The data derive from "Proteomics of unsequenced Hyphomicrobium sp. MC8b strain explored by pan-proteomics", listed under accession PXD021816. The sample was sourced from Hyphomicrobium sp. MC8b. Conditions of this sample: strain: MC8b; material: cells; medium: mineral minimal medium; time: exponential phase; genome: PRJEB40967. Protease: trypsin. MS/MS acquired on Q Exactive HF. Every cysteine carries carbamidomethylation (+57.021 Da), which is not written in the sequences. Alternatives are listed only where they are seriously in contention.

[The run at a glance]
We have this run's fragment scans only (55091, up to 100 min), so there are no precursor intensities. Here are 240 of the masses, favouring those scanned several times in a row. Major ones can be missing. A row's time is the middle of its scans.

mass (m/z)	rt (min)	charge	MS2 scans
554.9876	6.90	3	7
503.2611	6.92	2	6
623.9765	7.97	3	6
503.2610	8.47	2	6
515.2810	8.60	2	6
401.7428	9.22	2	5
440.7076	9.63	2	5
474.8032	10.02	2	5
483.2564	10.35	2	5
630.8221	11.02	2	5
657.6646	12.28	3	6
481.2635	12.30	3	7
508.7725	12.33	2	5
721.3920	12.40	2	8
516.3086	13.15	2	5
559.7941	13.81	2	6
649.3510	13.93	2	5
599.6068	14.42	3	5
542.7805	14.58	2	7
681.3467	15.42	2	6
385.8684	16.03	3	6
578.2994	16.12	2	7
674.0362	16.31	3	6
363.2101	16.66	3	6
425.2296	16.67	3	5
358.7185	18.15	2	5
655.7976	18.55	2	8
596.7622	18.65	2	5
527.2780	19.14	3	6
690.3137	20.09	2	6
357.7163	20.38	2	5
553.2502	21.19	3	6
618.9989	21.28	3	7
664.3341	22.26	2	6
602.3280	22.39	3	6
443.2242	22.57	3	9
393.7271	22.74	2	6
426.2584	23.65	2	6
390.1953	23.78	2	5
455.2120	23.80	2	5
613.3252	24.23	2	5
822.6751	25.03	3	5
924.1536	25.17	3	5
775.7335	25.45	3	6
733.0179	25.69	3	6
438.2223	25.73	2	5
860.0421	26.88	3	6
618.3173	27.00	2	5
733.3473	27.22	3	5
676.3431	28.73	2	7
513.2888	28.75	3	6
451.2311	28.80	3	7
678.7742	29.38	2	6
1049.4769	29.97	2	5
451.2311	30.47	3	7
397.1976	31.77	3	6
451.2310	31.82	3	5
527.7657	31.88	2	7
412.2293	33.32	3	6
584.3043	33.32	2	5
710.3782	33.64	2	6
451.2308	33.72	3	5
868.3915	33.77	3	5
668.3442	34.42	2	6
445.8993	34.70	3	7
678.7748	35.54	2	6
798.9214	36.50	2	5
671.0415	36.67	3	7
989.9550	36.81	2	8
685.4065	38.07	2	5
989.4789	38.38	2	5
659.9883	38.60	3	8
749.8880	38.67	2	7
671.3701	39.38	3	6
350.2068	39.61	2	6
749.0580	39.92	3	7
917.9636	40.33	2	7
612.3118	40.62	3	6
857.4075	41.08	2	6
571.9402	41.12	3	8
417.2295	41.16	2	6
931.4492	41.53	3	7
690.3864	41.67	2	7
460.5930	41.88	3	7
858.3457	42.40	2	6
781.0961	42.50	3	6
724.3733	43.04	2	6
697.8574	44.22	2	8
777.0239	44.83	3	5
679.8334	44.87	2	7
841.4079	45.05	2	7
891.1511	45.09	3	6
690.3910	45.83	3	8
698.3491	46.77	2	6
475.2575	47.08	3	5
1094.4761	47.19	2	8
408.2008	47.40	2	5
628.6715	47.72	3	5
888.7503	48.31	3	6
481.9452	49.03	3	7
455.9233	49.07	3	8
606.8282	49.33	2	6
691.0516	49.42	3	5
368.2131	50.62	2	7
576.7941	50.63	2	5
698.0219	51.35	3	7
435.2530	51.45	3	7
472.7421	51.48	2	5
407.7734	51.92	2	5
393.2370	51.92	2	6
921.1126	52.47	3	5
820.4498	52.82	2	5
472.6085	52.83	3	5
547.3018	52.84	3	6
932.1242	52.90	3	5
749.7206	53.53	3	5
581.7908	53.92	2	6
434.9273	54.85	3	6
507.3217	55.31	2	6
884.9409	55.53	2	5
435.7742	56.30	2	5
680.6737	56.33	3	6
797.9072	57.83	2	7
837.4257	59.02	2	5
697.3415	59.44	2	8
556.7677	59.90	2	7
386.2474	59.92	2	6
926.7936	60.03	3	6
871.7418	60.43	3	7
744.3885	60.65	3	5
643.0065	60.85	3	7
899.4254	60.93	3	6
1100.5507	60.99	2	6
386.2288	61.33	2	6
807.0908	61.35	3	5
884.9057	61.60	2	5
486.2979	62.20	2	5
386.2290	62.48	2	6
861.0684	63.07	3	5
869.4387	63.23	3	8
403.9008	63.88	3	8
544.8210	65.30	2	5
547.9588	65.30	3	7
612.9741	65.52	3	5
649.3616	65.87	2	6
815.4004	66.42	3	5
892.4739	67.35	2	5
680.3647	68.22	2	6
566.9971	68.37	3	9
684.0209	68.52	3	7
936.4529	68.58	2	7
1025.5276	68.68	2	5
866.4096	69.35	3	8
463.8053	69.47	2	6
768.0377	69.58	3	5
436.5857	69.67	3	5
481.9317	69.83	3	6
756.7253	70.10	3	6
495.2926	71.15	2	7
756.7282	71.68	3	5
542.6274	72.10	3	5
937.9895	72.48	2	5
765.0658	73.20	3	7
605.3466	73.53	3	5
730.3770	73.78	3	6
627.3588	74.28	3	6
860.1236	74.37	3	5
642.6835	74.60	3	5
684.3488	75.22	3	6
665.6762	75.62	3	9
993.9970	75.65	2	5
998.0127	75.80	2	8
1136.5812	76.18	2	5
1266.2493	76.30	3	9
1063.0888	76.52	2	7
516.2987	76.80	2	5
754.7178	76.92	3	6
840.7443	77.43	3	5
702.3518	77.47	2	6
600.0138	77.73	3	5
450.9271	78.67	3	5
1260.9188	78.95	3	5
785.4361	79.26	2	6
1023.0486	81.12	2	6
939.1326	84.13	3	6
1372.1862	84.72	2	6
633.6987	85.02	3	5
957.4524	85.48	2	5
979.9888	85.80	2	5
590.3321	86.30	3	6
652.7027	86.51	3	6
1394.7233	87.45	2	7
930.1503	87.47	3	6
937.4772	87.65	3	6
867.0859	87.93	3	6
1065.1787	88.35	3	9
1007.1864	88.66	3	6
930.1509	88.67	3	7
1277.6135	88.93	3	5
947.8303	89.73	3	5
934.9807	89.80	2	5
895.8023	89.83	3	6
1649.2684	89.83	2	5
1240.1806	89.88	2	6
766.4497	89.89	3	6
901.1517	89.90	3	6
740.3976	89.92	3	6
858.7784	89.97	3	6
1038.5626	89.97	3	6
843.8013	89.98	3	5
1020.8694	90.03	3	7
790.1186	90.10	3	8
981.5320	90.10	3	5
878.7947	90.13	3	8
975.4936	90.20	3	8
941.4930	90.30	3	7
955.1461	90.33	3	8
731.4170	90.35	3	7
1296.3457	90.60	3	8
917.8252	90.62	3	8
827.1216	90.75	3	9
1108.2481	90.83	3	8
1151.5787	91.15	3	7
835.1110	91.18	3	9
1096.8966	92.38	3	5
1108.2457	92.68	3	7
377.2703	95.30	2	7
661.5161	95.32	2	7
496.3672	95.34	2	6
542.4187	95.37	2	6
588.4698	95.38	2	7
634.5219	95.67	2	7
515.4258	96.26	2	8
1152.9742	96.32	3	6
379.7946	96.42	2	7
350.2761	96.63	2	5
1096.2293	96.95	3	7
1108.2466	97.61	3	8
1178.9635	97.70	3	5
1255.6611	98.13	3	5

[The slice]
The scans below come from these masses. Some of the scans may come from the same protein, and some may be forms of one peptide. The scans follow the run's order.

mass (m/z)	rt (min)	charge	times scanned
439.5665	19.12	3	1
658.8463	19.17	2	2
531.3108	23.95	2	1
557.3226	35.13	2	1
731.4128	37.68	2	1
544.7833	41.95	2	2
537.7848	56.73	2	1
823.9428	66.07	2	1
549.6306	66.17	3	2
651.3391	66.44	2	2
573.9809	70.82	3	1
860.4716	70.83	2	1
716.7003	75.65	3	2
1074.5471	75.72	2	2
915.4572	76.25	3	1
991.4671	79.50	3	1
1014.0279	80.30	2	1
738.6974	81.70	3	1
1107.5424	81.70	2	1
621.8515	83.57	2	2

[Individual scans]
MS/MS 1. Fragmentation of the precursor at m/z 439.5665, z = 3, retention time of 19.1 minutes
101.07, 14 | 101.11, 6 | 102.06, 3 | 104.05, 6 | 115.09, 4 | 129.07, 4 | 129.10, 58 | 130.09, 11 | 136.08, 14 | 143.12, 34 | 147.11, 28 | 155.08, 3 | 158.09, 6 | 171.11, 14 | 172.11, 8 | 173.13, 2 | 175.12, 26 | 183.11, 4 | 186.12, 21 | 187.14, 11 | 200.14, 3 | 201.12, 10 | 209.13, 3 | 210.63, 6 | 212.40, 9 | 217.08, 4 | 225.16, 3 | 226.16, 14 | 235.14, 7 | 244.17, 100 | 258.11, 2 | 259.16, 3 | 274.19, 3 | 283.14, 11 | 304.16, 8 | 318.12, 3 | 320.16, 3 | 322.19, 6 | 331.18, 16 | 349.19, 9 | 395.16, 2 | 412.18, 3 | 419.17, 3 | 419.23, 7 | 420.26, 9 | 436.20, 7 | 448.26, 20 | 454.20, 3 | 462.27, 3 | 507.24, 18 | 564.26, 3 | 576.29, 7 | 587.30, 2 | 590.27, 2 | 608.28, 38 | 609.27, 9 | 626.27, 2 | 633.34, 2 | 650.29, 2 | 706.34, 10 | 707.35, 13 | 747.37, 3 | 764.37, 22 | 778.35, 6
Annotation: y2 (244.17), y1-H2O (129.10), y1 (147.11), b2 (186.12), b4 (448.26), b3-H2O (331.18), y2-H2O (226.16), imm. Y (136.08), imm. Q (101.07), y1-NH3 (130.09), internal-PGQ (283.14), b3 (349.19), a4 (420.26), imm. K (101.11), internal-PGQE (412.18), imm. E (102.06), y5 (587.30)
Peptide call: GKYVPGQEVDPK
Reliability: 0.99
Not ruled out: none found
Protein: Aspartate-semialdehyde dehydrogenase (asd, A0A1I7NST7, Hyphomicrobium facile)

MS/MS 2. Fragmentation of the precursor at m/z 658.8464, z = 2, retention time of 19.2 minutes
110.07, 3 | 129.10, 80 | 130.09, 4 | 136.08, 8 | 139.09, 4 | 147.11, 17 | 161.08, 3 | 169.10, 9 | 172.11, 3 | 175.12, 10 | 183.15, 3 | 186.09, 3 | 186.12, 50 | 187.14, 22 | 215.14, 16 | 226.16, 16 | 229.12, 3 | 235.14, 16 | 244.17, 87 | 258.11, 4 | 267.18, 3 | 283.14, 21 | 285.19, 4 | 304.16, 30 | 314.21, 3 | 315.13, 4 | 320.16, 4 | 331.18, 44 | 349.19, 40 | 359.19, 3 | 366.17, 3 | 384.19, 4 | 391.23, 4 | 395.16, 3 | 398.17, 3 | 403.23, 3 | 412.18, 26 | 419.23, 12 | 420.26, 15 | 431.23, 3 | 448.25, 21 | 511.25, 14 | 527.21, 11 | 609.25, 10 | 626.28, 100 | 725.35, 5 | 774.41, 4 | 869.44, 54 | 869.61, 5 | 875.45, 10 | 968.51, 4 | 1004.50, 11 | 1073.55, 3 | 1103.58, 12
The same neutral mass as scan 1, in a different charge state and at about the same time. Recurring here: that scan's b2, b3, b4, y1 and y2.
Annotation: internal-PGQEVD (626.28), y2 (244.17), y1-H2O (129.10), y8 (869.44), b2 (186.12), b3-H2O (331.18), b3 (349.19), internal-PGQE (412.18), b4 (448.25), internal-PGQ (283.14), y1 (147.11), y2-H2O (226.16), a4 (420.26), internal-PGQEV (511.25), b2-NH3 (169.10), imm. Y (136.08), internal-KYV (391.23), internal-GQE (315.13), internal-QE (258.11), y1-NH3 (130.09), y9 (968.51), y3 (359.19), b4-NH3 (431.23), internal-EV (229.12), internal-GQ (186.09)
Peptide call: GKYVPGQEVDPK
Reliability: 0.99
Not ruled out: none found
Protein: Aspartate-semialdehyde dehydrogenase (asd, A0A1I7NST7, Hyphomicrobium facile)

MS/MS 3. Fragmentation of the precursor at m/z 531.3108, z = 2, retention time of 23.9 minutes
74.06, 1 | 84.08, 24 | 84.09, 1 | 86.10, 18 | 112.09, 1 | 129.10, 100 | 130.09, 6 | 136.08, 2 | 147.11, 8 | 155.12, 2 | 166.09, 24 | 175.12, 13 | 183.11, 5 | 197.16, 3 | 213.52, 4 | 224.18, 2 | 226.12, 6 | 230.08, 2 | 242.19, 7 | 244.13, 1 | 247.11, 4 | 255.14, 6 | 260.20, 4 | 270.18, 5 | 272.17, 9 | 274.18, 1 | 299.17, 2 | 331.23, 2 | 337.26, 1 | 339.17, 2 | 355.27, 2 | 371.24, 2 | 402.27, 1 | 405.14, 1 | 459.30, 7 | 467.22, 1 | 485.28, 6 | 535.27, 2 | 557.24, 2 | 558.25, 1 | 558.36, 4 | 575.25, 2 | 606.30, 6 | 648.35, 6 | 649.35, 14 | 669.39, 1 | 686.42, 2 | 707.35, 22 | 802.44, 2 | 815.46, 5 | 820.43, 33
Annotation: y7 (820.43), imm. K-NH3 (84.08), y6 (707.35), imm. L/I (86.10), y1 (175.12), b2 (242.19), y5 (606.30), b3 (355.27), b2-H2O (224.18), y4 (535.27), imm. R-NH3 (112.09), y2 (274.18), imm. T (74.06), b3-H2O (337.26)
Peptide call: IKLTATCVR
Reliability: 0.99
Not ruled out: none found
Protein: Aspartate-semialdehyde dehydrogenase (asd, A0A1I7NST7, Hyphomicrobium facile)

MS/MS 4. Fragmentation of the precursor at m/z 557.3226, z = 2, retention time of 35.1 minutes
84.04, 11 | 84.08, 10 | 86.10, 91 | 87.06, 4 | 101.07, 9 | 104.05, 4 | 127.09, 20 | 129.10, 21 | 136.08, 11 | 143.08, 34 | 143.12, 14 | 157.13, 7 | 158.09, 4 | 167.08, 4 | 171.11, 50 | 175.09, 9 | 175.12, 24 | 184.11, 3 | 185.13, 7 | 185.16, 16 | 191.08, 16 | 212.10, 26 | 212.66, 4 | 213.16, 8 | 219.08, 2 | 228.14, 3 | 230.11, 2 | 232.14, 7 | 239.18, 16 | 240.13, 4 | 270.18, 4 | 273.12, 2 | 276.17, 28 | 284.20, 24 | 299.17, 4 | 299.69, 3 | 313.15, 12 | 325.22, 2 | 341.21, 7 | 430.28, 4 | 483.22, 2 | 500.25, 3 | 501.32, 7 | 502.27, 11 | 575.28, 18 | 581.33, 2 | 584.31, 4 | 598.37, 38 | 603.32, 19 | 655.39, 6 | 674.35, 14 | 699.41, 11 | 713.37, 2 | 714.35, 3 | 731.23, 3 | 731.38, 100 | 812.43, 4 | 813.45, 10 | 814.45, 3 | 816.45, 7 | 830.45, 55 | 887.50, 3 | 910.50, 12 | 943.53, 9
Annotation: y8 (731.38), imm. L/I (86.10), y9 (830.45), b2 (171.11), internal-GAT-H2O (212.10), y1 (175.12), b3 (284.20), y6 (603.32), internal-IV-CO (185.16), a2 (143.12), y7 (674.35), y5 (502.27), y10 (943.53), internal-IV (213.16), internal-AI (185.13), internal-AI-CO (157.13), y2 (232.14), y9-H2O (812.43), y1-NH3 (158.09), internal-IVG (270.18), imm. N (87.06), y8-NH3 (714.35), internal-VGA (228.14), internal-GAT (230.11), internal-TGN (273.12), y8-H2O (713.37)
Peptide call: VAIVGATGNVGR
Reliability: 0.99
Not ruled out: none found
Protein: Aspartate-semialdehyde dehydrogenase (asd, A0A1I7NST7, Hyphomicrobium facile)

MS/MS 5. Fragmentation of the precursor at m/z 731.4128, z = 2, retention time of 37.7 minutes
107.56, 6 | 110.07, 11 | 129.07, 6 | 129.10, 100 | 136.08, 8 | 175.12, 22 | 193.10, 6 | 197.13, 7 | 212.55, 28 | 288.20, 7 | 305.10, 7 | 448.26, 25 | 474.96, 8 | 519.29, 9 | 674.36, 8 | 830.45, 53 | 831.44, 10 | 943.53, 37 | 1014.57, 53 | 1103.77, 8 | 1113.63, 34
Compared with scan 4, the neutral mass is about 348.18 Da heavier. Shared peaks include scan 4's y1, y7, y9 and y10. Shifted by that mass: scan 4's b2 to 519.29 (b5 here).
Annotation: y11 (1014.57), y9 (830.45), y10 (943.53), y12 (1113.63), b4 (448.26), y1 (175.12), b5 (519.29), y7 (674.36), imm. Y (136.08), internal-GA (129.07), a2 (193.10)
Peptide call: GYKVAIVGATGNVGR
Reliability: 0.90
Not ruled out: none found
Protein: Aspartate-semialdehyde dehydrogenase (asd, A0A1I7NST7, Hyphomicrobium facile)

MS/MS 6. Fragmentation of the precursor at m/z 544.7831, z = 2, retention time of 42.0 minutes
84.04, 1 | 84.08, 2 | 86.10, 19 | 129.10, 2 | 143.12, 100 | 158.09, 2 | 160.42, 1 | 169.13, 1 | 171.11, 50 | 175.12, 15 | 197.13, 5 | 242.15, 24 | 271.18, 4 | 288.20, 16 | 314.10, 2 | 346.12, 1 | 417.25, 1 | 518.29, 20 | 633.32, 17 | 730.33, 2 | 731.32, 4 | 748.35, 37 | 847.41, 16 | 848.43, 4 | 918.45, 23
Annotation: a2 (143.12), b2 (171.11), y6 (748.35), b3 (242.15), y8 (918.45), y4 (518.29), imm. L/I (86.10), y5 (633.32), y2 (288.20), y7 (847.41), y1 (175.12), y2-NH3 (271.18), y6-NH3 (731.32), y1-NH3 (158.09), y6-H2O (730.33), internal-DTE (346.12), imm. E-H2O (84.04)
Peptide call: GIAVDDTEIR
Reliability: 0.99
Not ruled out: none found
Protein: DUF1476 domain-containing protein (HYPDE_33493, N0BCW0, Hyphomicrobium denitrificans)

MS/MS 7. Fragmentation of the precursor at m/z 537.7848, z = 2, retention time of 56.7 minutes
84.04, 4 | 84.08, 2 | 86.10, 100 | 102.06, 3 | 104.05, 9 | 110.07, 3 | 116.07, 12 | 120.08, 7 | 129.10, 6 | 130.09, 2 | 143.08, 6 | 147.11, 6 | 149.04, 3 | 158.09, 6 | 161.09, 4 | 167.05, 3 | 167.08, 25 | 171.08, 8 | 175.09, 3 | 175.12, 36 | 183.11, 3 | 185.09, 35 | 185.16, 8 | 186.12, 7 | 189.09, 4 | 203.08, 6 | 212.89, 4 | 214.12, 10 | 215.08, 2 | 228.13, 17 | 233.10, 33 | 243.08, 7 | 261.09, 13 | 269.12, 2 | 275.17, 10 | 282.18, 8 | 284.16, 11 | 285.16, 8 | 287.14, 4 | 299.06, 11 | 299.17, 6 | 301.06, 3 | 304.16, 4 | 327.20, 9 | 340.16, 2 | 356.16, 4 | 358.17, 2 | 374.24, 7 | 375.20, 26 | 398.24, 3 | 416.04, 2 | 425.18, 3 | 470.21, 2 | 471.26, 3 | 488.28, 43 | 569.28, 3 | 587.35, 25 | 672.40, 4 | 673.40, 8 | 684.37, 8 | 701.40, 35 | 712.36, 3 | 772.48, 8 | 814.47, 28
Annotation: imm. L/I (86.10), y4 (488.28), y1 (175.12), y6 (701.40), a2 (233.10), y7 (814.47), y3 (375.20), y5 (587.35), internal-LN (228.13), b2 (261.09), internal-NV (214.12), imm. M (104.05), internal-LNV (327.20), y6-NH3 (684.37), internal-NV-CO (186.12), b2-H2O (243.08), y1-NH3 (158.09), b3-H2O (356.16), y2 (304.16), y2-NH3 (287.14), imm. E-H2O (84.04), internal-NVLA (398.24), y4-NH3 (471.26), b5-H2O (569.28), a1 (102.06), y3-NH3 (358.17), b4-H2O (470.21)
Peptide call: EMLNVLAER
Reliability: 0.99
Not ruled out: none found
Protein: Aspartate-semialdehyde dehydrogenase (asd, A0A1I7NST7, Hyphomicrobium facile)

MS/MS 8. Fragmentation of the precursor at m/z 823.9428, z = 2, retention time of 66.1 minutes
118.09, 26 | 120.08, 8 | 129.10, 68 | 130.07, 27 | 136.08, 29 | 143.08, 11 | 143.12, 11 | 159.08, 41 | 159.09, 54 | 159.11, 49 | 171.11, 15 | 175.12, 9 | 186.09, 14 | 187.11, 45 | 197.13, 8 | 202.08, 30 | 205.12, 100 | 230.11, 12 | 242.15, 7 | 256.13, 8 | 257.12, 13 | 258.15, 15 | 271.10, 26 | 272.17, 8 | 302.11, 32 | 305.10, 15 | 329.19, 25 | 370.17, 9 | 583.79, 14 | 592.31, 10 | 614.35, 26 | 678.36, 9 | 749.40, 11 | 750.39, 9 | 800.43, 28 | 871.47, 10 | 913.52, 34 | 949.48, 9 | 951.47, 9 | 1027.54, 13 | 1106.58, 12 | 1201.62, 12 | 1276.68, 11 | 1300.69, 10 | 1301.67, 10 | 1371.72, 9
Annotation: y2 (205.12), imm. W (159.09), y2-H2O (187.11), internal-AS (159.08), b7 (913.52), internal-DW (302.11), internal-NS (202.08), b6 (800.43), b5 (614.35), y1 (118.09), y4-H2O (329.19), internal-VA (171.11), y3-H2O (258.15), b8 (1027.54), internal-AAS (230.11), b10 (1201.62), internal-AA (143.08), internal-VA-CO (143.12), b11 (1300.69), b10-H2O++ (592.31), b12 (1371.72), internal-VAA (242.15)
Peptide call: KKLEDWINSSVAASV
Reliability: 0.99
Not ruled out: none found

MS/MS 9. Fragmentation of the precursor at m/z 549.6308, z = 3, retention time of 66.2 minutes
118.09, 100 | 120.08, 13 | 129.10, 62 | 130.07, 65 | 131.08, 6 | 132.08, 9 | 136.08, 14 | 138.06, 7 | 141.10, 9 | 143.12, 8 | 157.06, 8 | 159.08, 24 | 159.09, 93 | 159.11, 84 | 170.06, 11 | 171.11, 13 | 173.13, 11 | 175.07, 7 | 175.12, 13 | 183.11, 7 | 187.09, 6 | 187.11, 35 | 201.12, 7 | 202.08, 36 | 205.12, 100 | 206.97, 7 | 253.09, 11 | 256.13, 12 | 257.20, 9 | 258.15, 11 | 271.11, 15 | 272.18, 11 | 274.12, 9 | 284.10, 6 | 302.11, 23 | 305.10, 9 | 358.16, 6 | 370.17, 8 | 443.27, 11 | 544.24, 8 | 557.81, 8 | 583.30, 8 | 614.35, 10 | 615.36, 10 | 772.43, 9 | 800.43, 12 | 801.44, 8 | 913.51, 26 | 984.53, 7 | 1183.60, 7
The same neutral mass as scan 8, in a different charge state and at about the same time. The peaks in common include that scan's b5, b6, b7, y1 and y2.
Annotation: y1 (118.09), y2 (205.12), imm. W (159.09), b2++ (129.10), internal-NS (202.08), y2-H2O (187.11), b7 (913.51), internal-AS (159.08), internal-DW (302.11), internal-VA (171.11), b6 (800.43), y3-H2O (258.15), b5 (614.35), internal-DW-CO (274.12), b2 (257.20), internal-VA-CO (143.12), internal-SS-H2O (157.06), internal-LEDW (544.24), b10-H2O (1183.60), internal-SS (175.07), internal-AS-CO (131.08), internal-LED (358.16)
Peptide call: KKLEDWINSSVAASV
Reliability: 0.99
Not ruled out: none found

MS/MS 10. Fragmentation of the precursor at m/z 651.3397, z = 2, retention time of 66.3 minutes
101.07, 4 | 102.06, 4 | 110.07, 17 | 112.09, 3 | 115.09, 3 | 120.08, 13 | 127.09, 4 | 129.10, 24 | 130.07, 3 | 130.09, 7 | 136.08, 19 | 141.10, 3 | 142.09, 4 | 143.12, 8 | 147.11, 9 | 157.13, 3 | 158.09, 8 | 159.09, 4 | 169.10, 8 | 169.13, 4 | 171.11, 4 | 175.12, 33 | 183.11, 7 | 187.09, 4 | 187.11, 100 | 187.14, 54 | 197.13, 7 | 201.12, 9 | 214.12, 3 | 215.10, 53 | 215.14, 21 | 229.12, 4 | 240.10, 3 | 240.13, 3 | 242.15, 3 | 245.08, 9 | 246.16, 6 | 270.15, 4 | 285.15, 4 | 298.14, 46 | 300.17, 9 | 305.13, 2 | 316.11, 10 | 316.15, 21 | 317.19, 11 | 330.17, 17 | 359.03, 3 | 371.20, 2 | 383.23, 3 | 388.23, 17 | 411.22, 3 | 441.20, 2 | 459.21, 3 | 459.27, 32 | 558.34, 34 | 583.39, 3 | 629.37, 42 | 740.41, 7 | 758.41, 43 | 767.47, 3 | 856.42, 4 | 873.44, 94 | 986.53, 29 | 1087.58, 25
Annotation: a2 (187.11), b2 (215.10), internal-SLD-H2O (298.14), y1 (175.12), y5 (459.27), y11 (1087.58), internal-SLD (316.15), y4 (388.23), y3 (317.19), internal-DEA (316.11), y3-NH3 (300.17), y1-NH3 (158.09), y2 (246.16), imm. E (102.06), internal-AAAA (285.15), internal-AAA (214.12), imm. R-NH3 (112.09), y4-NH3 (371.20)
Peptide call: DVSLDEAIAAAAR
Reliability: 0.35
Not ruled out: DVSLEDAIAAAAR (confidence 0.15)
The peaks leave doubt about the order of one residue pair.
Protein: Formylmethanofuran dehydrogenase, subunit B (SAMN04488557_3753, A0A1I7NVC1, Hyphomicrobium facile), if the peptide is right

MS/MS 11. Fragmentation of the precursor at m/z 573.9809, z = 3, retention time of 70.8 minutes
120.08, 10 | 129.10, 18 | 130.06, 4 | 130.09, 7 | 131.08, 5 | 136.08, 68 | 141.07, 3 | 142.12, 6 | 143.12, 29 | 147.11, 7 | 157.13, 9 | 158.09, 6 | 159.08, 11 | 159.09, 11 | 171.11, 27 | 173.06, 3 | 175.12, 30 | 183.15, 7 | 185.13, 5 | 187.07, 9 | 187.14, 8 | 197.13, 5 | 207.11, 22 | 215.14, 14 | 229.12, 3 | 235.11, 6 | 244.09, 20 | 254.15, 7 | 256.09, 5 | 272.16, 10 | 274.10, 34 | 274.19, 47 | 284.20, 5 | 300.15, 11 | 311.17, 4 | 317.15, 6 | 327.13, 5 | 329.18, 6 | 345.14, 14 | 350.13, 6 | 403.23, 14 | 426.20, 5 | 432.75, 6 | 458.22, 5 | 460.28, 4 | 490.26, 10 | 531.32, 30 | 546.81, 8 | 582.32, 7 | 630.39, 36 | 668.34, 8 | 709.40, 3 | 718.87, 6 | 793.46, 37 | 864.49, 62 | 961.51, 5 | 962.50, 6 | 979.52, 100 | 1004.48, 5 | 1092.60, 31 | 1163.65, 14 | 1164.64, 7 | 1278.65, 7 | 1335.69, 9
Annotation: y8 (979.52), imm. Y (136.08), y2 (274.19), internal-TGD (274.10), y9 (1092.60), y1 (175.12), a2 (143.12), b2 (171.11), internal-AY-CO (207.11), internal-GDA (244.09), y10 (1163.65), internal-TGDA (345.14), internal-LT (215.14), internal-TG (159.08), internal-DAL (300.15), internal-GLT (272.16), y8++ (490.26), internal-AL-CO (157.13), y12 (1335.69), internal-DA (187.07), y12++ (668.34), y9++ (546.81), internal-LT-CO (187.14), y10++ (582.32), internal-GLT-H2O (254.15), y13++ (718.87), internal-GLTG (329.18), internal-AY (235.11), y8-NH3 (962.50), y1-NH3 (158.09), y8-H2O (961.51), b3 (284.20), internal-TGD-H2O (256.09), internal-TG-CO (131.08), internal-LT-H2O (197.13), internal-AL (185.13), internal-GD (173.06), internal-TG-H2O (141.07)
Peptide call: LGLTGDALEAYVKDVR
Reliability: 0.99
Not ruled out: none found
Protein: DUF1476 domain-containing protein (HYPDE_33493, N0BCW0, Hyphomicrobium denitrificans)

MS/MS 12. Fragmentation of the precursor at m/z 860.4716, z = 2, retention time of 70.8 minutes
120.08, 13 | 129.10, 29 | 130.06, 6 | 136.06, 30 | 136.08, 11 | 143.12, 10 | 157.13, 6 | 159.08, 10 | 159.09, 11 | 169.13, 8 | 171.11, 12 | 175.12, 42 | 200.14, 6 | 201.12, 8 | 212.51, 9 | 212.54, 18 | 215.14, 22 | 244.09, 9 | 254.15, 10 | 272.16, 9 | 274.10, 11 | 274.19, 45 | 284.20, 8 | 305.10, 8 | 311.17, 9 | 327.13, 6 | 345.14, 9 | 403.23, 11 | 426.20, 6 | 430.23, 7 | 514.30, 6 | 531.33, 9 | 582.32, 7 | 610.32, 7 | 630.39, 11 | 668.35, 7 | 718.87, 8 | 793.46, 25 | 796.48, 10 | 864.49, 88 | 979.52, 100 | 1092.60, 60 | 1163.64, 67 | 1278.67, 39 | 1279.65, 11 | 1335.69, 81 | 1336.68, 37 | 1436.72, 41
Same neutral mass as scan 11, in a different charge state and at about the same time. Shared peaks include that scan's y2, y8, y9, y10, y10++, y12, y12++ and y13++.
Annotation: y8 (979.52), y12 (1335.69), y10 (1163.64), y9 (1092.60), y2 (274.19), y1 (175.12), y13 (1436.72), y11 (1278.67), internal-LT (215.14), b2 (171.11), internal-TGD (274.10), imm. Y (136.08), internal-GLT-H2O (254.15), a2 (143.12), internal-TG (159.08), internal-GDA (244.09), internal-GLT (272.16), internal-TGDA (345.14), y13++ (718.87), b3 (284.20), y10++ (582.32), b7-H2O (610.32), y12++ (668.35)
Peptide call: LGLTGDALEAYVKDVR
Reliability: 0.99
Not ruled out: none found
Protein: DUF1476 domain-containing protein (HYPDE_33493, N0BCW0, Hyphomicrobium denitrificans)

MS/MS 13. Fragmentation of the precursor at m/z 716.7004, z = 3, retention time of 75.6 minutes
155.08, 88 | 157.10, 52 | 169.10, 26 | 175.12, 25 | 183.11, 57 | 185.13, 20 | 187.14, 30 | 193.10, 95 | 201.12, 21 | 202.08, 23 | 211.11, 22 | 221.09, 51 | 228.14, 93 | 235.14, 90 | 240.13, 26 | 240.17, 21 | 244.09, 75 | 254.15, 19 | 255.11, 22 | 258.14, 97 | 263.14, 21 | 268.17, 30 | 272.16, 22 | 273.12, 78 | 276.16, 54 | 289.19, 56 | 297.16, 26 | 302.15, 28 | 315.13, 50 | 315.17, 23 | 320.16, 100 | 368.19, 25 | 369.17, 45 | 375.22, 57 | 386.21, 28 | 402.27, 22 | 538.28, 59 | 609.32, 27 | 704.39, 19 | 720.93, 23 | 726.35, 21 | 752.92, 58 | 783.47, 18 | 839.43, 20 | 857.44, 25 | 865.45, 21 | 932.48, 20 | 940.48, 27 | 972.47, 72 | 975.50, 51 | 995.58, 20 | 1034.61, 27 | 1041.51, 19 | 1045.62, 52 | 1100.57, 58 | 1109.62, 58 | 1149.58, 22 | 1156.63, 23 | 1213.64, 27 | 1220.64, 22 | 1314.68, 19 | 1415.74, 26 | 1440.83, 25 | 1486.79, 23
Annotation: b3 (320.16), y2-H2O (258.14), y8 (972.47), y4 (538.28), y9 (1100.57), y3 (375.22), y2 (276.16), b2 (157.10), internal-DQA (315.13), b3-H2O (302.15), y10 (1213.64), y5 (609.32), y12 (1415.74), y7 (857.44), y13 (1486.79), y15++ (865.45), y7-H2O (839.43), y11 (1314.68)
Peptide call: VGYVDQATTLKDFTAYVEK
Reliability: 0.99
Not ruled out: none found

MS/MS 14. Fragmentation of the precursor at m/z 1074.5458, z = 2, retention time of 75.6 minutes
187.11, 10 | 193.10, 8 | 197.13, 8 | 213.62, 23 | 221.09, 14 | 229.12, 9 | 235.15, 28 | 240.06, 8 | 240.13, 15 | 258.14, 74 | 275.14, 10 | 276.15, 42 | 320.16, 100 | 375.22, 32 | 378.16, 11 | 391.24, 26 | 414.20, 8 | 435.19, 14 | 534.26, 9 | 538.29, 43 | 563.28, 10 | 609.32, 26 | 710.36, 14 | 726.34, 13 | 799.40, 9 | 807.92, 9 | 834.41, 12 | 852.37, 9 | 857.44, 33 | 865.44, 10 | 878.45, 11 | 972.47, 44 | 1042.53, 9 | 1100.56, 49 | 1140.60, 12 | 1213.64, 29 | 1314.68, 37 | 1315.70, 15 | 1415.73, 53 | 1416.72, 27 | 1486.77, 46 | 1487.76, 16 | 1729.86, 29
The same neutral mass as scan 13, at another charge and at about the same time. The peaks in common include that scan's y7, y8, y9, y10, y11, y12, y13 and y15++.
Annotation: b3 (320.16), y2-H2O (258.14), y12 (1415.73), y9 (1100.56), y13 (1486.77), y8 (972.47), y4 (538.29), y2 (276.15), y11 (1314.68), y7 (857.44), y3 (375.22), y10 (1213.64), y15 (1729.86), y5 (609.32), internal-GY (221.09), y6 (710.36), internal-GYVD (435.19), internal-YVD (378.16), y15++ (865.44), y14++ (807.92), internal-VE (229.12), b5 (534.26), internal-GY-CO (193.10), internal-VDQA (414.20)
Peptide call: VGYVDQATTLKDFTAYVEK
Reliability: 0.99
Not ruled out: none found

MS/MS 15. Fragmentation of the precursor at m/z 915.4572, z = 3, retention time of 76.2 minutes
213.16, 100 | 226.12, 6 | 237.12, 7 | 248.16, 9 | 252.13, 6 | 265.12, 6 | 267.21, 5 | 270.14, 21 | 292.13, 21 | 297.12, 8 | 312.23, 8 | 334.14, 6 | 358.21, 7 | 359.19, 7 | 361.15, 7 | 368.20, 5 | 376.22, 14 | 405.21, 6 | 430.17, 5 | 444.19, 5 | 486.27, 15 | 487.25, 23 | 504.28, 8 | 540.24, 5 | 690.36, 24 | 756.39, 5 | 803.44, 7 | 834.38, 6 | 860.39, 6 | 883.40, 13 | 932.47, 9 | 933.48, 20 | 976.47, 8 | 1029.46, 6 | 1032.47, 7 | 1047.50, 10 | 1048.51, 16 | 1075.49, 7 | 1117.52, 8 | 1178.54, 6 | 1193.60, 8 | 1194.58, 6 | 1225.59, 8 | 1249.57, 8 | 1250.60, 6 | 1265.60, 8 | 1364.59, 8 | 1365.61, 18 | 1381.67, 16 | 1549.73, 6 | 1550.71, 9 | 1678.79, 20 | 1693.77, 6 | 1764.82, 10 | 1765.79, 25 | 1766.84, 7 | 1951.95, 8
Annotation: y5 (690.36), y4-NH3 (487.25), b17-H2O (1678.79), y7 isotope (933.48), y8 isotope (1048.51), y4-H2O (486.27), y3 (376.22), y8 (1047.50), y7 (932.47), y2 (248.16), y4 (504.28), y10 (1265.60), y6 (803.44), y3-NH3 (359.19), y3-H2O (358.21), y15 (1693.77)
Peptide call: VVVSTYQSVSGAGKDAM[+15.9949]DELWQQTK picked at isotope +1
Reliability: 0.90
Not ruled out: none found
Protein: Aspartate-semialdehyde dehydrogenase (asd, A0A1I7NST7, Hyphomicrobium facile)

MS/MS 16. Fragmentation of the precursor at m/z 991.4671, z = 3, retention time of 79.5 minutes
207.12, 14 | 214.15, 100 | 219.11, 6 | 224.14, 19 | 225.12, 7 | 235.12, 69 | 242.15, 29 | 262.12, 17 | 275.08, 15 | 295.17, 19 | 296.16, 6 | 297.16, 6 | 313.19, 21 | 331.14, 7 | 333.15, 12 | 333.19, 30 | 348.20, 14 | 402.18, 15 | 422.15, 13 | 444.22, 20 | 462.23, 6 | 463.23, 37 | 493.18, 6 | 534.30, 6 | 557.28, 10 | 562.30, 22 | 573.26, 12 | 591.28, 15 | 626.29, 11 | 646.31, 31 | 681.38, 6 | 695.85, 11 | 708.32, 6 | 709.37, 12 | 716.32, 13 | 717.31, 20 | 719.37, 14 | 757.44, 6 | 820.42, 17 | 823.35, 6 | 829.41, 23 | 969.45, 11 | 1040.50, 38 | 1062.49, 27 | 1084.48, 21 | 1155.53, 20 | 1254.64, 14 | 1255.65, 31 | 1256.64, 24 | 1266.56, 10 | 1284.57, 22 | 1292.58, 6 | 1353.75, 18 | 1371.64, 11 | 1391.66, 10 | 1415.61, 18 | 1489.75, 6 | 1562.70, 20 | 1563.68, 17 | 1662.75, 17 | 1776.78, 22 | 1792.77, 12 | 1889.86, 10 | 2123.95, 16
Annotation: a2 (214.15), internal-PH (235.12), y8 (1040.50), internal-PHID (463.23), b11-H2O++ (646.31), y2 (333.19), b2 (242.15), y17++ (1062.49), b7-H2O (829.41), y14 (1776.78), y10 (1284.57), b3 (313.19), y9 (1155.53), b6-NH3 (717.31), y3-H2O (444.22), y12 (1562.70), b3-H2O (295.17), b2-H2O (224.14), y11 (1415.61), y6 (820.42), internal-FN (262.12), y17 (2123.95), internal-NC (275.08), y4 (591.28), internal-IPH (348.20), internal-PH-CO (207.12), y5 (719.37), b6-H2O (716.32), internal-FNC (422.15), y4-H2O (573.26), internal-PHIDVF (709.37), internal-AFN (333.15), b12-H2O++ (695.85), y15 (1889.86), y10-H2O (1266.56), b5-NH3 (557.28), b12-NH3 (1391.66), b2-NH3 (225.12), internal-AFNC (493.18), b3-NH3 (296.16), internal-AF (219.11), b11-NH3 (1292.58), y3 (462.23), y11++ (708.32)
Peptide call: QIAFNCIPHIDVFMEDGYTKEEWK picked at isotope +2
Reliability: 0.99
Not ruled out: none found
Protein: Aspartate-semialdehyde dehydrogenase (asd, A0A1I7NST7, Hyphomicrobium facile)

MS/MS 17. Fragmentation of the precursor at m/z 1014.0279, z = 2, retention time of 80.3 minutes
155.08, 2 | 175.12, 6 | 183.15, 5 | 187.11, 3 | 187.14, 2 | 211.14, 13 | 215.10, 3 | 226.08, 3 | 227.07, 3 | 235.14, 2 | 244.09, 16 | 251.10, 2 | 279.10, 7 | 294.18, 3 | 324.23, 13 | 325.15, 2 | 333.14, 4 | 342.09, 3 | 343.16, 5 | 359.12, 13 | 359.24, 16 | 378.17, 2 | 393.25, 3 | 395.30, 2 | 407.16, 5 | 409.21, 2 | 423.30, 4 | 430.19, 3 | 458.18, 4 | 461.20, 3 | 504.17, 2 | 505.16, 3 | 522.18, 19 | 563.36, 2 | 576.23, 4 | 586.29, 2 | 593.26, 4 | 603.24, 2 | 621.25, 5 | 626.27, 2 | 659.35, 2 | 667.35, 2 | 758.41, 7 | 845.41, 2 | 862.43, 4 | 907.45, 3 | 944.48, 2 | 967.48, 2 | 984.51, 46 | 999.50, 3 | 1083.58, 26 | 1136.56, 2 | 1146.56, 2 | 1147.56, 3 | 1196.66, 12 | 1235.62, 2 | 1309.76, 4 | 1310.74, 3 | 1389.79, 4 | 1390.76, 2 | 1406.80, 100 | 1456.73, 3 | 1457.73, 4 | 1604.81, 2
Annotation: no ion series assigned
Peptide call: unidentified

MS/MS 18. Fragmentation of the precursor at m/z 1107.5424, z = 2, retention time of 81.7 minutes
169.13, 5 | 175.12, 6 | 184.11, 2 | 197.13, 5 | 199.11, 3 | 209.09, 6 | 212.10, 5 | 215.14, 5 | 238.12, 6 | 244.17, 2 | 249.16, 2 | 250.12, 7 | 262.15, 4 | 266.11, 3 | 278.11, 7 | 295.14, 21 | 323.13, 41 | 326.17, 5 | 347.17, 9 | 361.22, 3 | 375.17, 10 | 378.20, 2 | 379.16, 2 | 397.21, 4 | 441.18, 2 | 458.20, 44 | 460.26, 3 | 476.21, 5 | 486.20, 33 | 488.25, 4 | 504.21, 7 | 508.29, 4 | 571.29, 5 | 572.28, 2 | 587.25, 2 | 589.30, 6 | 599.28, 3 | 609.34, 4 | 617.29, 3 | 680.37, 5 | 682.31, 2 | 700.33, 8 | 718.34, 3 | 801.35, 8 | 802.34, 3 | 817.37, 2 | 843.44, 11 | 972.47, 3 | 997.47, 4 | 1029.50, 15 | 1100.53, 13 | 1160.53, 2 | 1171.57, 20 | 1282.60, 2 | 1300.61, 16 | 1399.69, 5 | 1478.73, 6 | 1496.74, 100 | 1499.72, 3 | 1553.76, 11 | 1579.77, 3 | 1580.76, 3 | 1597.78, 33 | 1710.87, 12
Annotation: y14 (1496.74), b4-H2O (323.13), y15 (1597.78), b5-H2O (486.20), y11 (1171.57), y12 (1300.61), y9 (1029.50), y10 (1100.53), y16 (1710.87), y7 (843.44), internal-PGGY (375.17), b7-H2O (700.33), b5 (504.21), internal-GGY (278.11), b2-H2O (209.09), y1 (175.12), y14-H2O (1478.73), a6 (589.30), internal-IT (215.14), internal-PGG (212.10), internal-PV-CO (169.13), y13 (1399.69), a5 (476.21), internal-PVE (326.17), internal-PV (197.13), internal-PGGYI (488.25), y2 (262.15), y5 (609.34), internal-PVEA (397.21), y4 (508.29), y15-NH3 (1580.76), b6-H2O (599.28), b6 (617.29), b3-H2O (266.11), y8 (972.47), y15-H2O (1579.77), a2 (199.11), b7 (718.34), y3 (361.22), y12-H2O (1282.60), internal-YIT (378.20)
Peptide call: EPGGYITPVEAAGEFSTFVSR
Reliability: 0.99
Not ruled out: none found
Protein: Aspartate-semialdehyde dehydrogenase (asd, A0A1I7NST7, Hyphomicrobium facile)

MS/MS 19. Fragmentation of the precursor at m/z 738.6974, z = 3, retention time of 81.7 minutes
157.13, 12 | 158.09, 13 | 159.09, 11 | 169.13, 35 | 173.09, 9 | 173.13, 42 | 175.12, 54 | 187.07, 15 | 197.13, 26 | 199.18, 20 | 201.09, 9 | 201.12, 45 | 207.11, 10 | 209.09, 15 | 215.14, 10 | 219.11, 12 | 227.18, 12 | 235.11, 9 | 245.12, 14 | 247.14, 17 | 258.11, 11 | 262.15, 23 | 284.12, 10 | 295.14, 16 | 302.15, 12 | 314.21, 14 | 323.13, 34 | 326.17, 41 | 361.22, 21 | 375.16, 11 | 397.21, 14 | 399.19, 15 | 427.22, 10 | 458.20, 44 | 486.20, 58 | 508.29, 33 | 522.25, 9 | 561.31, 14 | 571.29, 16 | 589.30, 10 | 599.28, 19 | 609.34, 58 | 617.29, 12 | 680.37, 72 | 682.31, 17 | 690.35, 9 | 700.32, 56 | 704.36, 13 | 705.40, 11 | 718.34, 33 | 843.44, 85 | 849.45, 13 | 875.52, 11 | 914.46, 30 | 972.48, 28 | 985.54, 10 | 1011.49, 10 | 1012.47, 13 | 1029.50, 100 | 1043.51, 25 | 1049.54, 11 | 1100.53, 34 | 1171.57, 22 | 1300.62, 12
The same neutral mass as scan 18, in a different charge state and at about the same time. The peaks in common include scan 18's y4, y5, y7, y8, y9, y10, y11 and y12.
Annotation: y9 (1029.50), y7 (843.44), b5-H2O (486.20), y5 (609.34), b7-H2O (700.32), y1 (175.12), internal-PVE (326.17), internal-PV-CO (169.13), b4-H2O (323.13), y10 (1100.53), b7 (718.34), y4 (508.29), b9 (914.46), y8 (972.48), internal-PV (197.13), b10 (1043.51), y2 (262.15), y11 (1171.57), y3 (361.22), b6-H2O (599.28), internal-FV (247.14), internal-GE (187.07), b2-H2O (209.09), y2-NH3 (245.12), internal-PVEA (397.21), y9-NH3 (1012.47), y1-NH3 (158.09), b6 (617.29), y12 (1300.62), internal-AGE (258.11), internal-PGGY (375.16), internal-IT (215.14), internal-TPVE (427.22), internal-FS-CO (207.11), a6 (589.30), y9-H2O (1011.49), b3 (284.12), internal-EA (201.09), internal-FS (235.11), internal-EA-CO (173.09)
Peptide call: EPGGYITPVEAAGEFSTFVSR
Reliability: 0.99
Not ruled out: none found
Protein: Aspartate-semialdehyde dehydrogenase (asd, A0A1I7NST7, Hyphomicrobium facile)

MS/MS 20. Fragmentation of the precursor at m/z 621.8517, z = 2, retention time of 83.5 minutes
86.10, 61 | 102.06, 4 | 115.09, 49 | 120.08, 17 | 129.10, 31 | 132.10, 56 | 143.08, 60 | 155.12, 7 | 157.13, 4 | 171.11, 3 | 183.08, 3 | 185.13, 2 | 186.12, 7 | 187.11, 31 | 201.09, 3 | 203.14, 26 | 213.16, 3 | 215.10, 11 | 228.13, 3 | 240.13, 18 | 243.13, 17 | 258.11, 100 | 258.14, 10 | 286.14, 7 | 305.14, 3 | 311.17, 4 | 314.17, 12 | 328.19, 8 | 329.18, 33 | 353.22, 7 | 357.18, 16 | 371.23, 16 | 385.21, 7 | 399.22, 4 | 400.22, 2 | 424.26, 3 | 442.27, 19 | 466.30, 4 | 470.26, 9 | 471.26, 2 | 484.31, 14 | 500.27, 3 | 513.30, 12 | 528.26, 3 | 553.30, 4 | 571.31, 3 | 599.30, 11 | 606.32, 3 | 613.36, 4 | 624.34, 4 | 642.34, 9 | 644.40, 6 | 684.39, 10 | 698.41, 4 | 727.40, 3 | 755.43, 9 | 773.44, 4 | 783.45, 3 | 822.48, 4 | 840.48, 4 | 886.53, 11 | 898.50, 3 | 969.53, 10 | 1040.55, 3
Annotation: b3 (258.11), imm. L/I (86.10), b2 (143.08), y1 (132.10), a2 (115.09), a4 (329.18), internal-DV-CO (187.11), y2 (203.14), a5 (442.27), internal-EK-H2O (240.13), internal-LE (243.13), b4 (357.18), internal-LEK (371.23), internal-LEKI (484.31), internal-IEA (314.17), internal-DV (215.10), b6 (599.30), y8 (886.53), b9 (969.53), internal-EK (258.14), y7-H2O (755.43), b5 (470.26), internal-DVL (328.19), internal-LEK-H2O (353.22), internal-ADV (286.14), y4-H2O (385.21), y6 (644.40), internal-ADVL (399.22), b8 (840.48), b8-H2O (822.48), imm. E (102.06), y7 (773.44), a6 (571.31), internal-EA (201.09), internal-VL (213.16), internal-EA-H2O (183.08), internal-EKIE (500.27), b7 (727.40), y2-H2O (185.13)
Peptide call: AADVLEKIEAAL
Reliability: 0.99
Not ruled out: none found
Protein: Formylmethanofuran dehydrogenase, subunit B (SAMN04488557_3753, A0A1I7NVC1, Hyphomicrobium facile)

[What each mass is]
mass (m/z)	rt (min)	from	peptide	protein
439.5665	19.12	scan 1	GKYVPGQEVDPK	asd
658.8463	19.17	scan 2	GKYVPGQEVDPK	asd
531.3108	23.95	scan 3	IKLTATCVR	asd
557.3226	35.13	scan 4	VAIVGATGNVGR	asd
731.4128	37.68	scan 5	GYKVAIVGATGNVGR	asd
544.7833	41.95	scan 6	GIAVDDTEIR	DUF1476 domain-containing protein (N0BCW0)
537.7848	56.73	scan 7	EMLNVLAER	asd
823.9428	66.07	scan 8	KKLEDWINSSVAASV	-
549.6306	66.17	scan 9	KKLEDWINSSVAASV	-
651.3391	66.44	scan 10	DVSLDEAIAAAAR (only a guess)	Formylmethanofuran dehydrogenase, subunit B (A0A1I7NVC1), if the peptide is right
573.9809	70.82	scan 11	LGLTGDALEAYVKDVR	DUF1476 domain-containing protein (N0BCW0)
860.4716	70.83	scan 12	LGLTGDALEAYVKDVR	DUF1476 domain-containing protein (N0BCW0)
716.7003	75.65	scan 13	VGYVDQATTLKDFTAYVEK	-
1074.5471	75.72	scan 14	VGYVDQATTLKDFTAYVEK	-
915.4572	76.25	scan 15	VVVSTYQSVSGAGKDAM[+15.9949]DELWQQTK picked at isotope +1	asd
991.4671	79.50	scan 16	QIAFNCIPHIDVFMEDGYTKEEWK picked at isotope +2	asd
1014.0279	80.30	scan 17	unknown	-
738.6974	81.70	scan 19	EPGGYITPVEAAGEFSTFVSR	asd
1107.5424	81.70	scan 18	EPGGYITPVEAAGEFSTFVSR	asd
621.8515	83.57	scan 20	AADVLEKIEAAL	Formylmethanofuran dehydrogenase, subunit B (A0A1I7NVC1)

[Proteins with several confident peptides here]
- Scans 1, 2, 3, 4, 5, 7, 15, 16, 18 and 19: 8 peptides of Aspartate-semialdehyde dehydrogenase (asd, A0A1I7NST7, Hyphomicrobium facile). These scans cover residues 2-25, 151-187, 192-215, 228-236 and 277-297 of its 342 residues.
- Scans 6, 11 and 12: 2 peptides of DUF1476 domain-containing protein (HYPDE_33493, N0BCW0, Hyphomicrobium denitrificans). These scans cover residues 41-56 and 80-89 of its 108 residues.